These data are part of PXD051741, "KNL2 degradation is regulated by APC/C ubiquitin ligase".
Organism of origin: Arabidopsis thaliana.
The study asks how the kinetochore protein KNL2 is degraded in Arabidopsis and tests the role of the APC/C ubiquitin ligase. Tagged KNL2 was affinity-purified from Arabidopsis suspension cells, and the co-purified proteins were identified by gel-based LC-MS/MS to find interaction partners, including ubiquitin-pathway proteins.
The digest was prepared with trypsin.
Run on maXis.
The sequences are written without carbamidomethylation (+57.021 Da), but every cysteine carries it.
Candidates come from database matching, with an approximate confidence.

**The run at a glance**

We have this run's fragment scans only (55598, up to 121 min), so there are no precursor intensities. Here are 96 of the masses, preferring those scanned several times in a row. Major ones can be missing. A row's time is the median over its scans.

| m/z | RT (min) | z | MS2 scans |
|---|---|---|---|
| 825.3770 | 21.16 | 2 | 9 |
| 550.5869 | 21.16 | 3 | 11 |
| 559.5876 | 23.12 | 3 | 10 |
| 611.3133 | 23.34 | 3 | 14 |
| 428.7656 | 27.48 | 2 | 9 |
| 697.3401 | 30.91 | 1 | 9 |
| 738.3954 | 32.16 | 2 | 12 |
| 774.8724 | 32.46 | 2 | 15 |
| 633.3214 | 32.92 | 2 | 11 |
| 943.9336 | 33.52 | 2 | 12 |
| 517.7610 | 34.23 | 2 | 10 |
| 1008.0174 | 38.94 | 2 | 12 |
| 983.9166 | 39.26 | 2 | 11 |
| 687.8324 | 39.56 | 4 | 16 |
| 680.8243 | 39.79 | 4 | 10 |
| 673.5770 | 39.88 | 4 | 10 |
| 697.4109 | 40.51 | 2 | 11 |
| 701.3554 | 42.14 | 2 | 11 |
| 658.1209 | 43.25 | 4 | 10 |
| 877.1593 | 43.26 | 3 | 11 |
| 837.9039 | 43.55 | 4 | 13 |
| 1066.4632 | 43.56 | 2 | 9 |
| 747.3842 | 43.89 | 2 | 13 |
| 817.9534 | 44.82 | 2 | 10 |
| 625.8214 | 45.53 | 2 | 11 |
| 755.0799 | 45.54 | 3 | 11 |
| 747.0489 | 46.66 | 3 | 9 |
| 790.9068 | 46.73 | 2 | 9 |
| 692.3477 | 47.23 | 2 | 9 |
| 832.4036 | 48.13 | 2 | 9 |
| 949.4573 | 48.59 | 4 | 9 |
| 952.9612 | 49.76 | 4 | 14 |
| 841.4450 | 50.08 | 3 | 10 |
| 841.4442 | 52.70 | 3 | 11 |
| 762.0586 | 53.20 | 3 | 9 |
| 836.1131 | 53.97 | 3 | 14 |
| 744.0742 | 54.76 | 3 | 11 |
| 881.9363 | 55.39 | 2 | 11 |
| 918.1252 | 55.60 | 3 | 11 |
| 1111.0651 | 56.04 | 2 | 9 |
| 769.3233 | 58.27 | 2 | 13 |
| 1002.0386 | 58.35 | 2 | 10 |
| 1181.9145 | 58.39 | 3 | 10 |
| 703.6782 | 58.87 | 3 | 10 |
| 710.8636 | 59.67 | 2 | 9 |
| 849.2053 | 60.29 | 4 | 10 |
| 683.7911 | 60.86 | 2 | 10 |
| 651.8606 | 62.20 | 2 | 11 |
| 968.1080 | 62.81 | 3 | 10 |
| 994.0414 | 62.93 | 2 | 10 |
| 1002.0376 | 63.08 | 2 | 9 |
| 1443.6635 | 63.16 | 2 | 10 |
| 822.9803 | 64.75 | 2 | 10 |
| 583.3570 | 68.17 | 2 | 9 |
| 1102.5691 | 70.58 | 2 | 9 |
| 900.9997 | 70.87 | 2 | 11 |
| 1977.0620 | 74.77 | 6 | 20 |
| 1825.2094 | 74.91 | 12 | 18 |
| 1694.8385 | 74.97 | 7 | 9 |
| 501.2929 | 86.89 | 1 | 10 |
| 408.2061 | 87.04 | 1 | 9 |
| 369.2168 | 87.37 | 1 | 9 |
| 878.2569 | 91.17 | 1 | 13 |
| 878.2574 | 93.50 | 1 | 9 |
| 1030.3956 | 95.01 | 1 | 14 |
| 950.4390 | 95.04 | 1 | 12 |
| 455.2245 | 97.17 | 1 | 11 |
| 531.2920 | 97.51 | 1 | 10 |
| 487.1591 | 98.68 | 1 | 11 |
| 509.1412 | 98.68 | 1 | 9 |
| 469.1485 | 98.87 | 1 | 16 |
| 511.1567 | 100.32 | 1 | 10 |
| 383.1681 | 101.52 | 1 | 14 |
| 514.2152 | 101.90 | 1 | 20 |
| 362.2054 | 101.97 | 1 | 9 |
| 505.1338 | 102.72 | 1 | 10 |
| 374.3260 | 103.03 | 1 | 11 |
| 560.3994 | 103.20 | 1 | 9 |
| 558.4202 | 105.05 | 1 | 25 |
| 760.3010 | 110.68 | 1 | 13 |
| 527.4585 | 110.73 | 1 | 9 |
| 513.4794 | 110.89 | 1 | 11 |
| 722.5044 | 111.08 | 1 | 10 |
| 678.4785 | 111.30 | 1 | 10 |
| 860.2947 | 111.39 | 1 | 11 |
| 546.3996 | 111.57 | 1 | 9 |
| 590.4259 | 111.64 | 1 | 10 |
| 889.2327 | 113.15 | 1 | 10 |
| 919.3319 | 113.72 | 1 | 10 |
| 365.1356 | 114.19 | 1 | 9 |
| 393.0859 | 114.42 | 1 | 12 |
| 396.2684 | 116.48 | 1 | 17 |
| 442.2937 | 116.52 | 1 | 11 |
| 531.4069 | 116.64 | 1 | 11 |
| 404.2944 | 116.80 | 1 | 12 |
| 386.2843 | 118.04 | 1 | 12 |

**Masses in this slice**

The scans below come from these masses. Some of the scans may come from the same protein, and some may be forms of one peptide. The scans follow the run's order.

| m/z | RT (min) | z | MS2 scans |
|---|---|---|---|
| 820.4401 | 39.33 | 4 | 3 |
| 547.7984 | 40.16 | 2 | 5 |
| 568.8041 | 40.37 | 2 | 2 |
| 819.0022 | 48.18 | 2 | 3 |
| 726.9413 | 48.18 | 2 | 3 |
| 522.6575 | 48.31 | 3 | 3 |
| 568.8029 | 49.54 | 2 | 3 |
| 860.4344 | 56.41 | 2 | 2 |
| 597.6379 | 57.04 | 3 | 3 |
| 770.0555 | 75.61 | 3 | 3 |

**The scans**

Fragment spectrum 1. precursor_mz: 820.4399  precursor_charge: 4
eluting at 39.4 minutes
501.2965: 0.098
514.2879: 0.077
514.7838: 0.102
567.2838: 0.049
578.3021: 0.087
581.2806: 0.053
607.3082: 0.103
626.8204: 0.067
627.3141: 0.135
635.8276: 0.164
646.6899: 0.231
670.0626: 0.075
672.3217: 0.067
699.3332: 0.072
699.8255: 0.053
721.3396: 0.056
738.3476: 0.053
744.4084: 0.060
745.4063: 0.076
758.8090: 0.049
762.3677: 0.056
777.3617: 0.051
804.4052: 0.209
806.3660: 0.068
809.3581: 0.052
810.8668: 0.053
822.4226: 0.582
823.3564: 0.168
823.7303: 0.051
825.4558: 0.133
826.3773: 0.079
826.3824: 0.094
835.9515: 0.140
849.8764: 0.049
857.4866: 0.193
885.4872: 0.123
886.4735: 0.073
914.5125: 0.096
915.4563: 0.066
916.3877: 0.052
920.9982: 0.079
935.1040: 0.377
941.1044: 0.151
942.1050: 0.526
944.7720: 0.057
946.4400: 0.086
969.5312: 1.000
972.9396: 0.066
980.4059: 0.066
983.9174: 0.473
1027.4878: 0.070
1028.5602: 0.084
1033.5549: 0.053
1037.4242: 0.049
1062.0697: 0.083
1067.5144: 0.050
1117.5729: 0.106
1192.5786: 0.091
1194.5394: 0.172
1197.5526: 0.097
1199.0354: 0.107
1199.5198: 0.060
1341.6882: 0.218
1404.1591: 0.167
Ranked matches:
* HPPLEGLLGNQGGAPAVSVQPIHATAQHPSVAK, probability 90%
Protein: Zinc finger CCCH domain-containing protein 17 (At2g02160, Q9ZUM0)
Peak identities: 501.2965 -> y5+; 514.7838 -> b10++; 607.3082 -> b12++; 626.8204 -> b13-H2O++; 627.3141 -> b13-NH3++; 635.8276 -> b13++; 646.6899 -> y19+++; 744.4084 -> b7+; 835.9515 -> y16++; 857.4866 -> b8+; 885.4872 -> y17++; 914.5125 -> b9+; 920.9982 -> y18++; 969.5312 -> y19++; 1028.5602 -> b10+; 1033.5549 -> y21++; 1062.0697 -> y22++; 1117.5729 -> y23-NH3++; 1341.6882 -> b14+

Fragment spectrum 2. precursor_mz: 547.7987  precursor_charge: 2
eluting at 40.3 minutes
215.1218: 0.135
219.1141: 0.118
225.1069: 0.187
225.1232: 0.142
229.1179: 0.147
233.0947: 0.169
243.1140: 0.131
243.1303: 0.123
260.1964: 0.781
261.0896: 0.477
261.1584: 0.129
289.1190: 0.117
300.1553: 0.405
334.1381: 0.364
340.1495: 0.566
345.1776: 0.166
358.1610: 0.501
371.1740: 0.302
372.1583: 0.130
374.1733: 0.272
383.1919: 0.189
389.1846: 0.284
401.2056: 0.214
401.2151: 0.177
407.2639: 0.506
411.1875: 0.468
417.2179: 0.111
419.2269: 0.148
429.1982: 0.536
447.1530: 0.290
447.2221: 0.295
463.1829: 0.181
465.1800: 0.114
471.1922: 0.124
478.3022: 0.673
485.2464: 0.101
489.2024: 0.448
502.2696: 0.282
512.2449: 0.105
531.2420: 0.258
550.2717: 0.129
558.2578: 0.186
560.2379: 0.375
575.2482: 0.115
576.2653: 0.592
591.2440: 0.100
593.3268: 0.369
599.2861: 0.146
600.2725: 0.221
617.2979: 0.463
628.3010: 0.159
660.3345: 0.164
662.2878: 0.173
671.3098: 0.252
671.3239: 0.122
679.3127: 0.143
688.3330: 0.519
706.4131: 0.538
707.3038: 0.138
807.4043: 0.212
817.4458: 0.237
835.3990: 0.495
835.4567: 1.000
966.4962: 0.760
Ranked matches:
* KMELDAFLK, probability 99%
Protein: ATP synthase subunit alpha, mitochondrial (ATPA, P92549)
Peak identities: 219.1141 -> internal AF; 229.1179 -> internal LD; 233.0947 -> internal ME-CO; 243.1140 -> b2-NH3+; 260.1964 -> y2+; 261.0896 -> internal ME; 261.1584 -> internal FL; 300.1553 -> internal LDA; 334.1381 -> internal DAF; 340.1495 -> internal ELD-H2O; 358.1610 -> internal ELD; 371.1740 -> b3-H2O+; 372.1583 -> b3-NH3+; 374.1733 -> internal MEL; 389.1846 -> b3+; 407.2639 -> y3+; 429.1982 -> internal ELDA; 447.2221 -> internal LDAF; 478.3022 -> y4+; 485.2464 -> b4-NH3+; 489.2024 -> internal MELD; 502.2696 -> b4+; 593.3268 -> y5+; 599.2861 -> b5-H2O+; 600.2725 -> b5-NH3+; 617.2979 -> b5+; 660.3345 -> a6+; 671.3098 -> b6-NH3+; 688.3330 -> b6+; 706.4131 -> y6+; 807.4043 -> a7+; 817.4458 -> y7-H2O+; 835.3990 -> b7+; 835.4567 -> y7+; 966.4962 -> y8+

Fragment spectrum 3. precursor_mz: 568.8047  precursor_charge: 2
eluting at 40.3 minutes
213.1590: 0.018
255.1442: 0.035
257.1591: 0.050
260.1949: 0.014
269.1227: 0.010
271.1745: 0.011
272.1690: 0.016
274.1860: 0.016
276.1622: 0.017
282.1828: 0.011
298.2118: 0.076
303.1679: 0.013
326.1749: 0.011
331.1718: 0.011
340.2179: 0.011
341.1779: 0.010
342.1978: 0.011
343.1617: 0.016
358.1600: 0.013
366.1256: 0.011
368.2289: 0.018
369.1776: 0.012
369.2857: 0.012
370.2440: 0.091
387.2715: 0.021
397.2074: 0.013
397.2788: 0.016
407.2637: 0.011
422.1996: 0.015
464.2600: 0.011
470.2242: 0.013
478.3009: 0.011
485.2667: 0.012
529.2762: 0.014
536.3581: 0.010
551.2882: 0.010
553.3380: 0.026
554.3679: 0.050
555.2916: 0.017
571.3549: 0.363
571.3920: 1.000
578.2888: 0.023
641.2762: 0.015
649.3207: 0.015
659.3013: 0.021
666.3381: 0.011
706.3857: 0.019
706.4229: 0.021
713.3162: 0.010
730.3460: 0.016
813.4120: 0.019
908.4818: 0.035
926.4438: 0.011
Ranked matches: no peptide assigned

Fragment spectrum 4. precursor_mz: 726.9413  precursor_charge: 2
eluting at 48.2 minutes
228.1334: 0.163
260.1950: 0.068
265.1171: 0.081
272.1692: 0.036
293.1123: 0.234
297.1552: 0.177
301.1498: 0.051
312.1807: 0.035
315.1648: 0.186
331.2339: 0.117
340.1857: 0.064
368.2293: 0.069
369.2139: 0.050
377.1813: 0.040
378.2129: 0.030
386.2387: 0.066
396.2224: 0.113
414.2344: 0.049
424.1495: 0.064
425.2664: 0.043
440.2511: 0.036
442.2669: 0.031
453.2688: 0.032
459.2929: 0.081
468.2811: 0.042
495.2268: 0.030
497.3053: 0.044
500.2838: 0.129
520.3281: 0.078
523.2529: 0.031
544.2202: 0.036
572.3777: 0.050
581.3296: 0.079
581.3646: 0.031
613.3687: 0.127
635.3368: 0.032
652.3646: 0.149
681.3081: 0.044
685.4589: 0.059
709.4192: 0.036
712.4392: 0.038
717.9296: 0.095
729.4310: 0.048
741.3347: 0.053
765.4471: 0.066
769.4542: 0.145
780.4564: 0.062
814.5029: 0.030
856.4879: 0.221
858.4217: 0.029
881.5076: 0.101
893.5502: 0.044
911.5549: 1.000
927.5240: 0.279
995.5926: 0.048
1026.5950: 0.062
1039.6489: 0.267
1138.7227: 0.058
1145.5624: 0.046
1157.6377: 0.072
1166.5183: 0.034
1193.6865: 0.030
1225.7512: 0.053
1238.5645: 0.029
Ranked matches:
* LNSVKPELLQALK, probability 99%
Protein: ATP synthase subunit alpha, mitochondrial (ATPA, P92549)
Peak identities: 228.1334 -> b2+; 260.1950 -> y2+; 297.1552 -> b3-H2O+; 301.1498 -> internal NSV; 315.1648 -> b3+; 331.2339 -> y3+; 340.1857 -> internal PEL; 386.2387 -> a4+; 396.2224 -> b4-H2O+; 414.2344 -> b4+; 442.2669 -> y4-NH3+; 453.2688 -> internal PELL; 459.2929 -> y4+; 468.2811 -> internal KPEL; 520.3281 -> y9++; 572.3777 -> y5+; 581.3296 -> internal PELLQ; 652.3646 -> internal PELLQA; 685.4589 -> y6+; 717.9296 -> prec-H2O++; 814.5029 -> y7+; 881.5076 -> b8+; 893.5502 -> y8-H2O+; 911.5549 -> y8+; 1039.6489 -> y9+; 1138.7227 -> y10+; 1193.6865 -> b11+; 1225.7512 -> y11+

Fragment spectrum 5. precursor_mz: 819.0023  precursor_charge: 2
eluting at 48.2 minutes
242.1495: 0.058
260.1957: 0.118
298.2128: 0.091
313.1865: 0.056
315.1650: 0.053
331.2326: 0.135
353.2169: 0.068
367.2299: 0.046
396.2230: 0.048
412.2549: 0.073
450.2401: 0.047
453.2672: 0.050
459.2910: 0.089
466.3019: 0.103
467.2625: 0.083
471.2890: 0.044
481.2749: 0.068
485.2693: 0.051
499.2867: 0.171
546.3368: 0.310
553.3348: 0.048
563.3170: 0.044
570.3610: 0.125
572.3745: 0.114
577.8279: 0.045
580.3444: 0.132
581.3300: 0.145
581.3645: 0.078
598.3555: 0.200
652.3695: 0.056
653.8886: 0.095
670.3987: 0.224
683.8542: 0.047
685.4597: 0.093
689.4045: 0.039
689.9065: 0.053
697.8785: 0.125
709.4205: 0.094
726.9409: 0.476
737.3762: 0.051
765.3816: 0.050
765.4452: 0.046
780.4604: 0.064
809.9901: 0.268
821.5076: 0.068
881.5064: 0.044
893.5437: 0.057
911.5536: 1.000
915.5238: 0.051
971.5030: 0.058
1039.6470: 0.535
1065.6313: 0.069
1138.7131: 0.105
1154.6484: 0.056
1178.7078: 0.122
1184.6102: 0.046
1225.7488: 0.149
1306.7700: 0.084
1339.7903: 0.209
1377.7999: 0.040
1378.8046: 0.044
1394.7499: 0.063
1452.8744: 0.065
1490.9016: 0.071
Relative to scan 4, this peptide measures about 184.12 Da heavier. Recurring here: that scan's y3+, y4+, y5+, y6+, y8+, y9+, y10+ and y11+. Shifted by that mass: that scan's b2+ to 412.2549 (b4+ here), b3+ to 499.2867 (b5+ here), b4+ to 598.3555 (b6+ here), b8+ to 1065.6313 (b10+ here), b11+ to 1377.7999 (b13+ here).
Ranked matches:
* AILNSVKPELLQALK, probability 99%
Protein: ATP synthase subunit alpha, mitochondrial (ATPA, P92549)
Peak identities: 242.1495 -> internal LQ; 260.1957 -> y2+; 298.2128 -> b3+; 313.1865 -> internal LQA; 315.1650 -> internal LNS; 331.2326 -> y3+; 412.2549 -> b4+; 453.2672 -> internal PELL; 459.2910 -> y4+; 471.2890 -> a5+; 481.2749 -> b5-H2O+; 499.2867 -> b5+; 570.3610 -> a6+; 572.3745 -> y5+; 580.3444 -> b6-H2O+; 581.3300 -> b6-NH3+; 598.3555 -> b6+; 652.3695 -> internal PELLQA; 653.8886 -> b12++; 670.3987 -> y12++; 685.4597 -> y6+; 689.4045 -> b13++; 689.9065 -> b13++ iso1; 709.4205 -> b7-NH3+; 726.9409 -> y13++; 809.9901 -> prec-H2O++; 893.5437 -> y8-H2O+; 911.5536 -> y8+; 1039.6470 -> y9+; 1065.6313 -> b10+; 1138.7131 -> y10+; 1178.7078 -> b11+; 1225.7488 -> y11+; 1306.7700 -> b12+; 1339.7903 -> y12+; 1377.7999 -> b13+; 1378.8046 -> b13+ iso1; 1452.8744 -> y13+; 1490.9016 -> b14+

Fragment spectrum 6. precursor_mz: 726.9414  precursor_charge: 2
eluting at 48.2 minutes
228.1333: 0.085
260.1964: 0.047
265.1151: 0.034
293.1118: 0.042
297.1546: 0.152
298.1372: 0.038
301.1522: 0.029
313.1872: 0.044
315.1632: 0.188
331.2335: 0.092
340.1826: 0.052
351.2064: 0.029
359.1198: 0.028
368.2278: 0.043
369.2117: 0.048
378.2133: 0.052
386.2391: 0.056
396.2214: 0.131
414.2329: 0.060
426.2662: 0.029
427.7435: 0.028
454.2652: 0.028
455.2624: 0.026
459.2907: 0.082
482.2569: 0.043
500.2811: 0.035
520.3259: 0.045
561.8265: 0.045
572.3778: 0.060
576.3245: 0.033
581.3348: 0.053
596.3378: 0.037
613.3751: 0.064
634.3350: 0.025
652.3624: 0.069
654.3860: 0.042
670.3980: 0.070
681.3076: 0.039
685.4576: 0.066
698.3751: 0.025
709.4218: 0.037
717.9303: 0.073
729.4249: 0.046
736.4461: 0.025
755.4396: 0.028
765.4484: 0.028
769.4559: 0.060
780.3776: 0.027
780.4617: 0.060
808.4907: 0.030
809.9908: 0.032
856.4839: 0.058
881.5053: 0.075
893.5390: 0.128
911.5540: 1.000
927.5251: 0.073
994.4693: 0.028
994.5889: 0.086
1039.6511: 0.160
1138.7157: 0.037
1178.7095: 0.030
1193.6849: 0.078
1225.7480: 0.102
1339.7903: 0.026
The same precursor as scan 4 and at about the same time. Recurring here: that scan's y4+, y5+, y6+, y8+, y9+, y9++, y10+ and y11+.
Ranked matches:
* LNSVKPELLQALK, probability 99%
Protein: ATP synthase subunit alpha, mitochondrial (ATPA, P92549)
Peak identities: 228.1333 -> b2+; 260.1964 -> y2+; 297.1546 -> b3-H2O+; 298.1372 -> b3-NH3+; 301.1522 -> internal NSV; 313.1872 -> internal LQA; 315.1632 -> b3+; 331.2335 -> y3+; 340.1826 -> internal PEL; 386.2391 -> a4+; 396.2214 -> b4-H2O+; 414.2329 -> b4+; 426.2662 -> internal LLQA; 454.2652 -> internal VKPE; 459.2907 -> y4+; 520.3259 -> y9++; 561.8265 -> b10++; 572.3778 -> y5+; 613.3751 -> y11++; 652.3624 -> internal PELLQA; 670.3980 -> y12++; 685.4576 -> y6+; 717.9303 -> prec-H2O++; 881.5053 -> b8+; 893.5390 -> y8-H2O+; 911.5540 -> y8+; 994.5889 -> b9+; 1039.6511 -> y9+; 1138.7157 -> y10+; 1193.6849 -> b11+; 1225.7480 -> y11+; 1339.7903 -> y12+

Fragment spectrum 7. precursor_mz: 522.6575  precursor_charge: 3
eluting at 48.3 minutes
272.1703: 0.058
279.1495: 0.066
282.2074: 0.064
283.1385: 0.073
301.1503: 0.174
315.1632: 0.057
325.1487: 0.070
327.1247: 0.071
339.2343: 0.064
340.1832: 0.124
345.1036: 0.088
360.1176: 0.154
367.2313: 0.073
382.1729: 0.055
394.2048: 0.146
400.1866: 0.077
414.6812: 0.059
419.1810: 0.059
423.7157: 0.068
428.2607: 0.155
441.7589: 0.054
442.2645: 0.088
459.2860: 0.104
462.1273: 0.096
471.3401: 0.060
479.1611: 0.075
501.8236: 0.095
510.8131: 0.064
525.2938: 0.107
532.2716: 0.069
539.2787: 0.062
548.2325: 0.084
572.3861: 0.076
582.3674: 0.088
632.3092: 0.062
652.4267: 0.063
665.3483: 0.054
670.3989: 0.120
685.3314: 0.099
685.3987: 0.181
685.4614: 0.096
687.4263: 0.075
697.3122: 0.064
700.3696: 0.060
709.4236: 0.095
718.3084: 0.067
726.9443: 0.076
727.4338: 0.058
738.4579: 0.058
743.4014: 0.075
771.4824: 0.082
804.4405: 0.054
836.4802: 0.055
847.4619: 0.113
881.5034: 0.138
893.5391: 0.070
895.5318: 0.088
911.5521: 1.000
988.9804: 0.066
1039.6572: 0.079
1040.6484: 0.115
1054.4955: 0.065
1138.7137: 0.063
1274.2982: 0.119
Compared with scan 5, this peptide measures about 71.04 Da lighter. Recurring here: that scan's y4+, y5+, y6+, y8+, y9+, y10+, y12++ and y13++.
Ranked matches:
* ILNSVKPELLQALK, probability 99%
Protein: ATP synthase subunit alpha, mitochondrial (ATPA, P92549)
Peak identities: 283.1385 -> internal NSV-H2O; 301.1503 -> internal NSV; 315.1632 -> internal LNS; 340.1832 -> internal PEL; 442.2645 -> y4-NH3+; 459.2860 -> y4+; 572.3861 -> y5+; 670.3989 -> y12++; 685.4614 -> y6+; 726.9443 -> y13++; 881.5034 -> b8+; 893.5391 -> y8-H2O+; 911.5521 -> y8+; 1039.6572 -> y9+; 1138.7137 -> y10+

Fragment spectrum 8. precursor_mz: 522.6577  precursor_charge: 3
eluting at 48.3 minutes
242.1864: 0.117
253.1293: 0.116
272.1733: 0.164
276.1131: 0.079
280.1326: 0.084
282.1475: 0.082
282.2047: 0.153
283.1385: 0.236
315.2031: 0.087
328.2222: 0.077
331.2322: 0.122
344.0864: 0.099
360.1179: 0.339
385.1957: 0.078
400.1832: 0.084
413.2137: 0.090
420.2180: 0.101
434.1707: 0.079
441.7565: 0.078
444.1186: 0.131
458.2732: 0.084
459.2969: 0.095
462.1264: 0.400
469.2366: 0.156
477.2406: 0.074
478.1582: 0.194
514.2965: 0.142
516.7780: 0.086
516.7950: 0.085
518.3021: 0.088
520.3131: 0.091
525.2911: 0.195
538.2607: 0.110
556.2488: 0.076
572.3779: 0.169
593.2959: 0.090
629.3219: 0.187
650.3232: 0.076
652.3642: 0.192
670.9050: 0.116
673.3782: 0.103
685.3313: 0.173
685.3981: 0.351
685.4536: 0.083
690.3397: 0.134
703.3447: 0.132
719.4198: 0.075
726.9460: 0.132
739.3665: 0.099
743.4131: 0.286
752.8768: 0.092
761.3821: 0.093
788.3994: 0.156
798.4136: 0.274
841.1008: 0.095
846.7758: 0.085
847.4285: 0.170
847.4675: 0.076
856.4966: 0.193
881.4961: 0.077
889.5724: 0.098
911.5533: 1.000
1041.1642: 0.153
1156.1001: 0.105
The same precursor as scan 7 and at about the same time. Recurring here: that scan's b8+, y4+, y5+, y6+, y8+ and y13++.
Ranked matches:
* ILNSVKPELLQALK, probability 90%
Protein: ATP synthase subunit alpha, mitochondrial (ATPA, P92549)
Peak identities: 242.1864 -> y2-H2O+; 331.2322 -> y3+; 459.2969 -> y4+; 572.3779 -> y5+; 685.4536 -> y6+; 726.9460 -> y13++; 881.4961 -> b8+; 911.5533 -> y8+

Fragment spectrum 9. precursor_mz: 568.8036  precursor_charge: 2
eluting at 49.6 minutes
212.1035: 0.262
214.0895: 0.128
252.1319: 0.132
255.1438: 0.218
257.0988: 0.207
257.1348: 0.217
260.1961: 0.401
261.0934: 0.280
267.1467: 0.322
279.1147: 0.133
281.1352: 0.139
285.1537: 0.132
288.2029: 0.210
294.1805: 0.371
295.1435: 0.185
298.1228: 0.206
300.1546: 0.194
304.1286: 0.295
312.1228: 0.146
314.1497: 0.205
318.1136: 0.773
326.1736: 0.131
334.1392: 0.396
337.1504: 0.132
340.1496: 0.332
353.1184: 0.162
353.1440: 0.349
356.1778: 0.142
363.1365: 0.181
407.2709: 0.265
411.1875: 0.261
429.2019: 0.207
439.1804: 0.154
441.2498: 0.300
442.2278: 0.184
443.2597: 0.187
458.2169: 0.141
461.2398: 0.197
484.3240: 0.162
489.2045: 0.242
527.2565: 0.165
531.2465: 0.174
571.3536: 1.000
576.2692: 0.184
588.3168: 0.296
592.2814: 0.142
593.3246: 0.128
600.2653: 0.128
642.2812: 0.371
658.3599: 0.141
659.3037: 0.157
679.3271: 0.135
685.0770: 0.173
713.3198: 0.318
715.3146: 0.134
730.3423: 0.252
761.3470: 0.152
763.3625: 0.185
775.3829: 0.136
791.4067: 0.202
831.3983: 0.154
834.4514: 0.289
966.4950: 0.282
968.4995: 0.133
Relative to scan 2, the neutral mass is about 42.01 Da heavier. The peaks in common include that scan's y2+, y5+ and y8+. Moved by the same mass: scan 2's b5+ to 659.3037, b6+ to 730.3423.
Ranked matches:
* (ac)-KMELDAFLK, probability 75%
* K(ac)MELDAFLK, probability 15%
These differ only in where the modification sits.
Protein: ATP synthase subunit alpha, mitochondrial (ATPA, P92549)
Peak identities for the first candidate: 260.1961 -> y2+; 527.2565 -> b4-NH3+; 593.3246 -> y5+; 642.2812 -> b5-NH3+; 659.3037 -> b5+; 713.3198 -> b6-NH3+; 730.3423 -> b6+; 966.4950 -> y8+

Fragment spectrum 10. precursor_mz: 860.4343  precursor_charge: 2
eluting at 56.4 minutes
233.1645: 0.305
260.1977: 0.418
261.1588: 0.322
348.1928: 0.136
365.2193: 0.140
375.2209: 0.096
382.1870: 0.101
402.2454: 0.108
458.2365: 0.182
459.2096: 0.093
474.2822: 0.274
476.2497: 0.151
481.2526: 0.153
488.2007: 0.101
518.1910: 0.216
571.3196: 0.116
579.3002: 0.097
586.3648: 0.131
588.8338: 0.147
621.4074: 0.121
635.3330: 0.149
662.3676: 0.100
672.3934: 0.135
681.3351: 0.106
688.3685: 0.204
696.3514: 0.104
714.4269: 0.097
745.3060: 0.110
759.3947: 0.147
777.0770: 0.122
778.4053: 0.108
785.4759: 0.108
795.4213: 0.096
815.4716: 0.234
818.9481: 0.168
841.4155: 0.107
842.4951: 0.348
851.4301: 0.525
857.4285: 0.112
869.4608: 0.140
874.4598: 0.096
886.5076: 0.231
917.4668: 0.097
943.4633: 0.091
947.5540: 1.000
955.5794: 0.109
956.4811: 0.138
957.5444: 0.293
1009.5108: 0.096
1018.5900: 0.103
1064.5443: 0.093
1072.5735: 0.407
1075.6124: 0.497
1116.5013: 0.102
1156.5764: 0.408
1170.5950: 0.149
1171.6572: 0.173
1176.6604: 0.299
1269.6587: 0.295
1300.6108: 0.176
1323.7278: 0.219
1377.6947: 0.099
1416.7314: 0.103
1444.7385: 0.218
Ranked matches:
* QFGSDLDAATQALLNR, probability 99%
Protein: ATP synthase subunit alpha, mitochondrial (ATPA, P92549)
Peak identities: 402.2454 -> y3+; 518.1910 -> b5-NH3+; 586.3648 -> y5+; 714.4269 -> y6+; 745.3060 -> b7-H2O+; 815.4716 -> y7+; 851.4301 -> prec-H2O++; 886.5076 -> y8+; 957.5444 -> y9+; 1072.5735 -> y10+; 1116.5013 -> b11-H2O+; 1300.6108 -> b13-H2O+; 1444.7385 -> y14+

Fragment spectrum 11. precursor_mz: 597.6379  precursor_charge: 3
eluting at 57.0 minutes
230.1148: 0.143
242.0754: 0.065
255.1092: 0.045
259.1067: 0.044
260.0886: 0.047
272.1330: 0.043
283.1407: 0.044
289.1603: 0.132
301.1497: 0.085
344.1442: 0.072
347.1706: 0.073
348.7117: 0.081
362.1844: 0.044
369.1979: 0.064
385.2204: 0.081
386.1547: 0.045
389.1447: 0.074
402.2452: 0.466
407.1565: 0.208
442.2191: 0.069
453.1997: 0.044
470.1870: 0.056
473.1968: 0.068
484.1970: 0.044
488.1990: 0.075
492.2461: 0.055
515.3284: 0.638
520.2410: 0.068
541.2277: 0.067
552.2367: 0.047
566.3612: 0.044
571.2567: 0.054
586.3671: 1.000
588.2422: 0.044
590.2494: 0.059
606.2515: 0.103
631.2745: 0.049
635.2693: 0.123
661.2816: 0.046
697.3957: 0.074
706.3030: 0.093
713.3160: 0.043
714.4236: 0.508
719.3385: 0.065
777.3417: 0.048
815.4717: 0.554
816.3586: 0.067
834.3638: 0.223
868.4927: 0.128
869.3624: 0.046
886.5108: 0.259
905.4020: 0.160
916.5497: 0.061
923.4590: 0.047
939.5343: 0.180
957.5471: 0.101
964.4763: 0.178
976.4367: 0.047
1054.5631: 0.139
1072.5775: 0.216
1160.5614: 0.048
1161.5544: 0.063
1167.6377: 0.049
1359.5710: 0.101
Compared with scan 10, the neutral mass is about 71.04 Da heavier. Shared peaks include that scan's y3+, y5+, y6+, y7+, y8+, y9+ and y10+.
Ranked matches:
* AQFGSDLDAATQALLNR, probability 99%
Protein: ATP synthase subunit alpha, mitochondrial (ATPA, P92549)
Peak identities: 230.1148 -> internal TQ; 242.0754 -> internal GSD-H2O; 260.0886 -> internal GSD; 272.1330 -> y2-NH3+; 283.1407 -> internal ATQ-H2O; 289.1603 -> y2+; 301.1497 -> internal ATQ; 344.1442 -> internal DLD; 347.1706 -> b3+; 385.2204 -> y3-NH3+; 402.2452 -> y3+; 407.1565 -> internal FGSD; 515.3284 -> y4+; 586.3671 -> y5+; 588.2422 -> b6-H2O+; 606.2515 -> b6+; 697.3957 -> y6-NH3+; 714.4236 -> y6+; 719.3385 -> b7+; 815.4717 -> y7+; 816.3586 -> b8-H2O+; 834.3638 -> b8+; 868.4927 -> y8-H2O+; 886.5108 -> y8+; 905.4020 -> b9+; 939.5343 -> y9-H2O+; 957.5471 -> y9+; 976.4367 -> b10+; 1054.5631 -> y10-H2O+; 1072.5775 -> y10+; 1167.6377 -> y11-H2O+

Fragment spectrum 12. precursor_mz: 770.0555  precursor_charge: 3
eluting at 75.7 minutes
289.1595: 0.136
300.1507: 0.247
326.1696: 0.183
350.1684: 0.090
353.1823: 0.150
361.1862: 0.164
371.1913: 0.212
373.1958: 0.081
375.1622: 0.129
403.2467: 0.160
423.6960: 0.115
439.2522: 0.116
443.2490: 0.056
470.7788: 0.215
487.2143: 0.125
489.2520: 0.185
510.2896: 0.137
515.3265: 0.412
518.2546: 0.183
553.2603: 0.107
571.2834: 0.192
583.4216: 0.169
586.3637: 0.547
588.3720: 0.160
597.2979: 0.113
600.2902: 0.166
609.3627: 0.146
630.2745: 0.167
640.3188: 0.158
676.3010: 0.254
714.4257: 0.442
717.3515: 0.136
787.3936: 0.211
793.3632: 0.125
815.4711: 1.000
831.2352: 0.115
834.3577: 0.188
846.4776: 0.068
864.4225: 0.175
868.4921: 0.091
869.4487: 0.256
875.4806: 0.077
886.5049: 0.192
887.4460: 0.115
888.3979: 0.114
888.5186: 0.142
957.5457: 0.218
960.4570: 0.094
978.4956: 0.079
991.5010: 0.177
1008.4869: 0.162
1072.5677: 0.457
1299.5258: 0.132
Against scan 11, the neutral mass is about 517.25 Da heavier. The peaks in common include scan 11's y2+, y4+, y5+, y6+, y7+, y8+, y9+ and y10+. Moved by the same mass: scan 11's b3+ to 864.4225 (b8+ here).
Ranked matches:
* EVAAFAQFGSDLDAATQALLNR, probability 99%
Protein: ATP synthase subunit alpha, mitochondrial (ATPA, P92549)
Peak identities: 289.1595 -> y2+; 300.1507 -> b3+; 353.1823 -> b4-H2O+; 361.1862 -> internal AAFA; 371.1913 -> b4+; 515.3265 -> y4+; 518.2546 -> b5+; 571.2834 -> b6-H2O+; 586.3637 -> y5+; 714.4257 -> y6+; 717.3515 -> b7+; 787.3936 -> y15-H2O++; 815.4711 -> y7+; 864.4225 -> b8+; 868.4921 -> y8-H2O+; 886.5049 -> y8+; 887.4460 -> y17-NH3++; 957.5457 -> y9+; 1008.4869 -> b10+; 1072.5677 -> y10+

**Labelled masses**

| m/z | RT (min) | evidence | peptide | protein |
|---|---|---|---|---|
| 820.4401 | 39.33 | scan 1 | HPPLEGLLGNQGGAPAVSVQPIHATAQHPSVAK | At2g02160 |
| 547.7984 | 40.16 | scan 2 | KMELDAFLK | ATPA |
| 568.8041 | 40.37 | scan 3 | not assigned | - |
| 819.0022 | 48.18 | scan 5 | AILNSVKPELLQALK | ATPA |
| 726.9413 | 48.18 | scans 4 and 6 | LNSVKPELLQALK | ATPA |
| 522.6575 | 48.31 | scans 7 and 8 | ILNSVKPELLQALK | ATPA |
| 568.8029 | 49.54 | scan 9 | (ac)-KMELDAFLK (site uncertain) | ATPA |
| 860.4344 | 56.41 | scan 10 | QFGSDLDAATQALLNR | ATPA |
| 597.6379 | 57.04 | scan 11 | AQFGSDLDAATQALLNR | ATPA |
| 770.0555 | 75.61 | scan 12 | EVAAFAQFGSDLDAATQALLNR | ATPA |

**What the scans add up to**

- Scans 2, 4, 5, 6, 7, 8, 9, 10, 11 and 12: 7 peptides of ATP synthase subunit alpha, mitochondrial (ATPA, P92549). These scans cover residues 402-423, 470-484 and 492-500 of its 507 residues.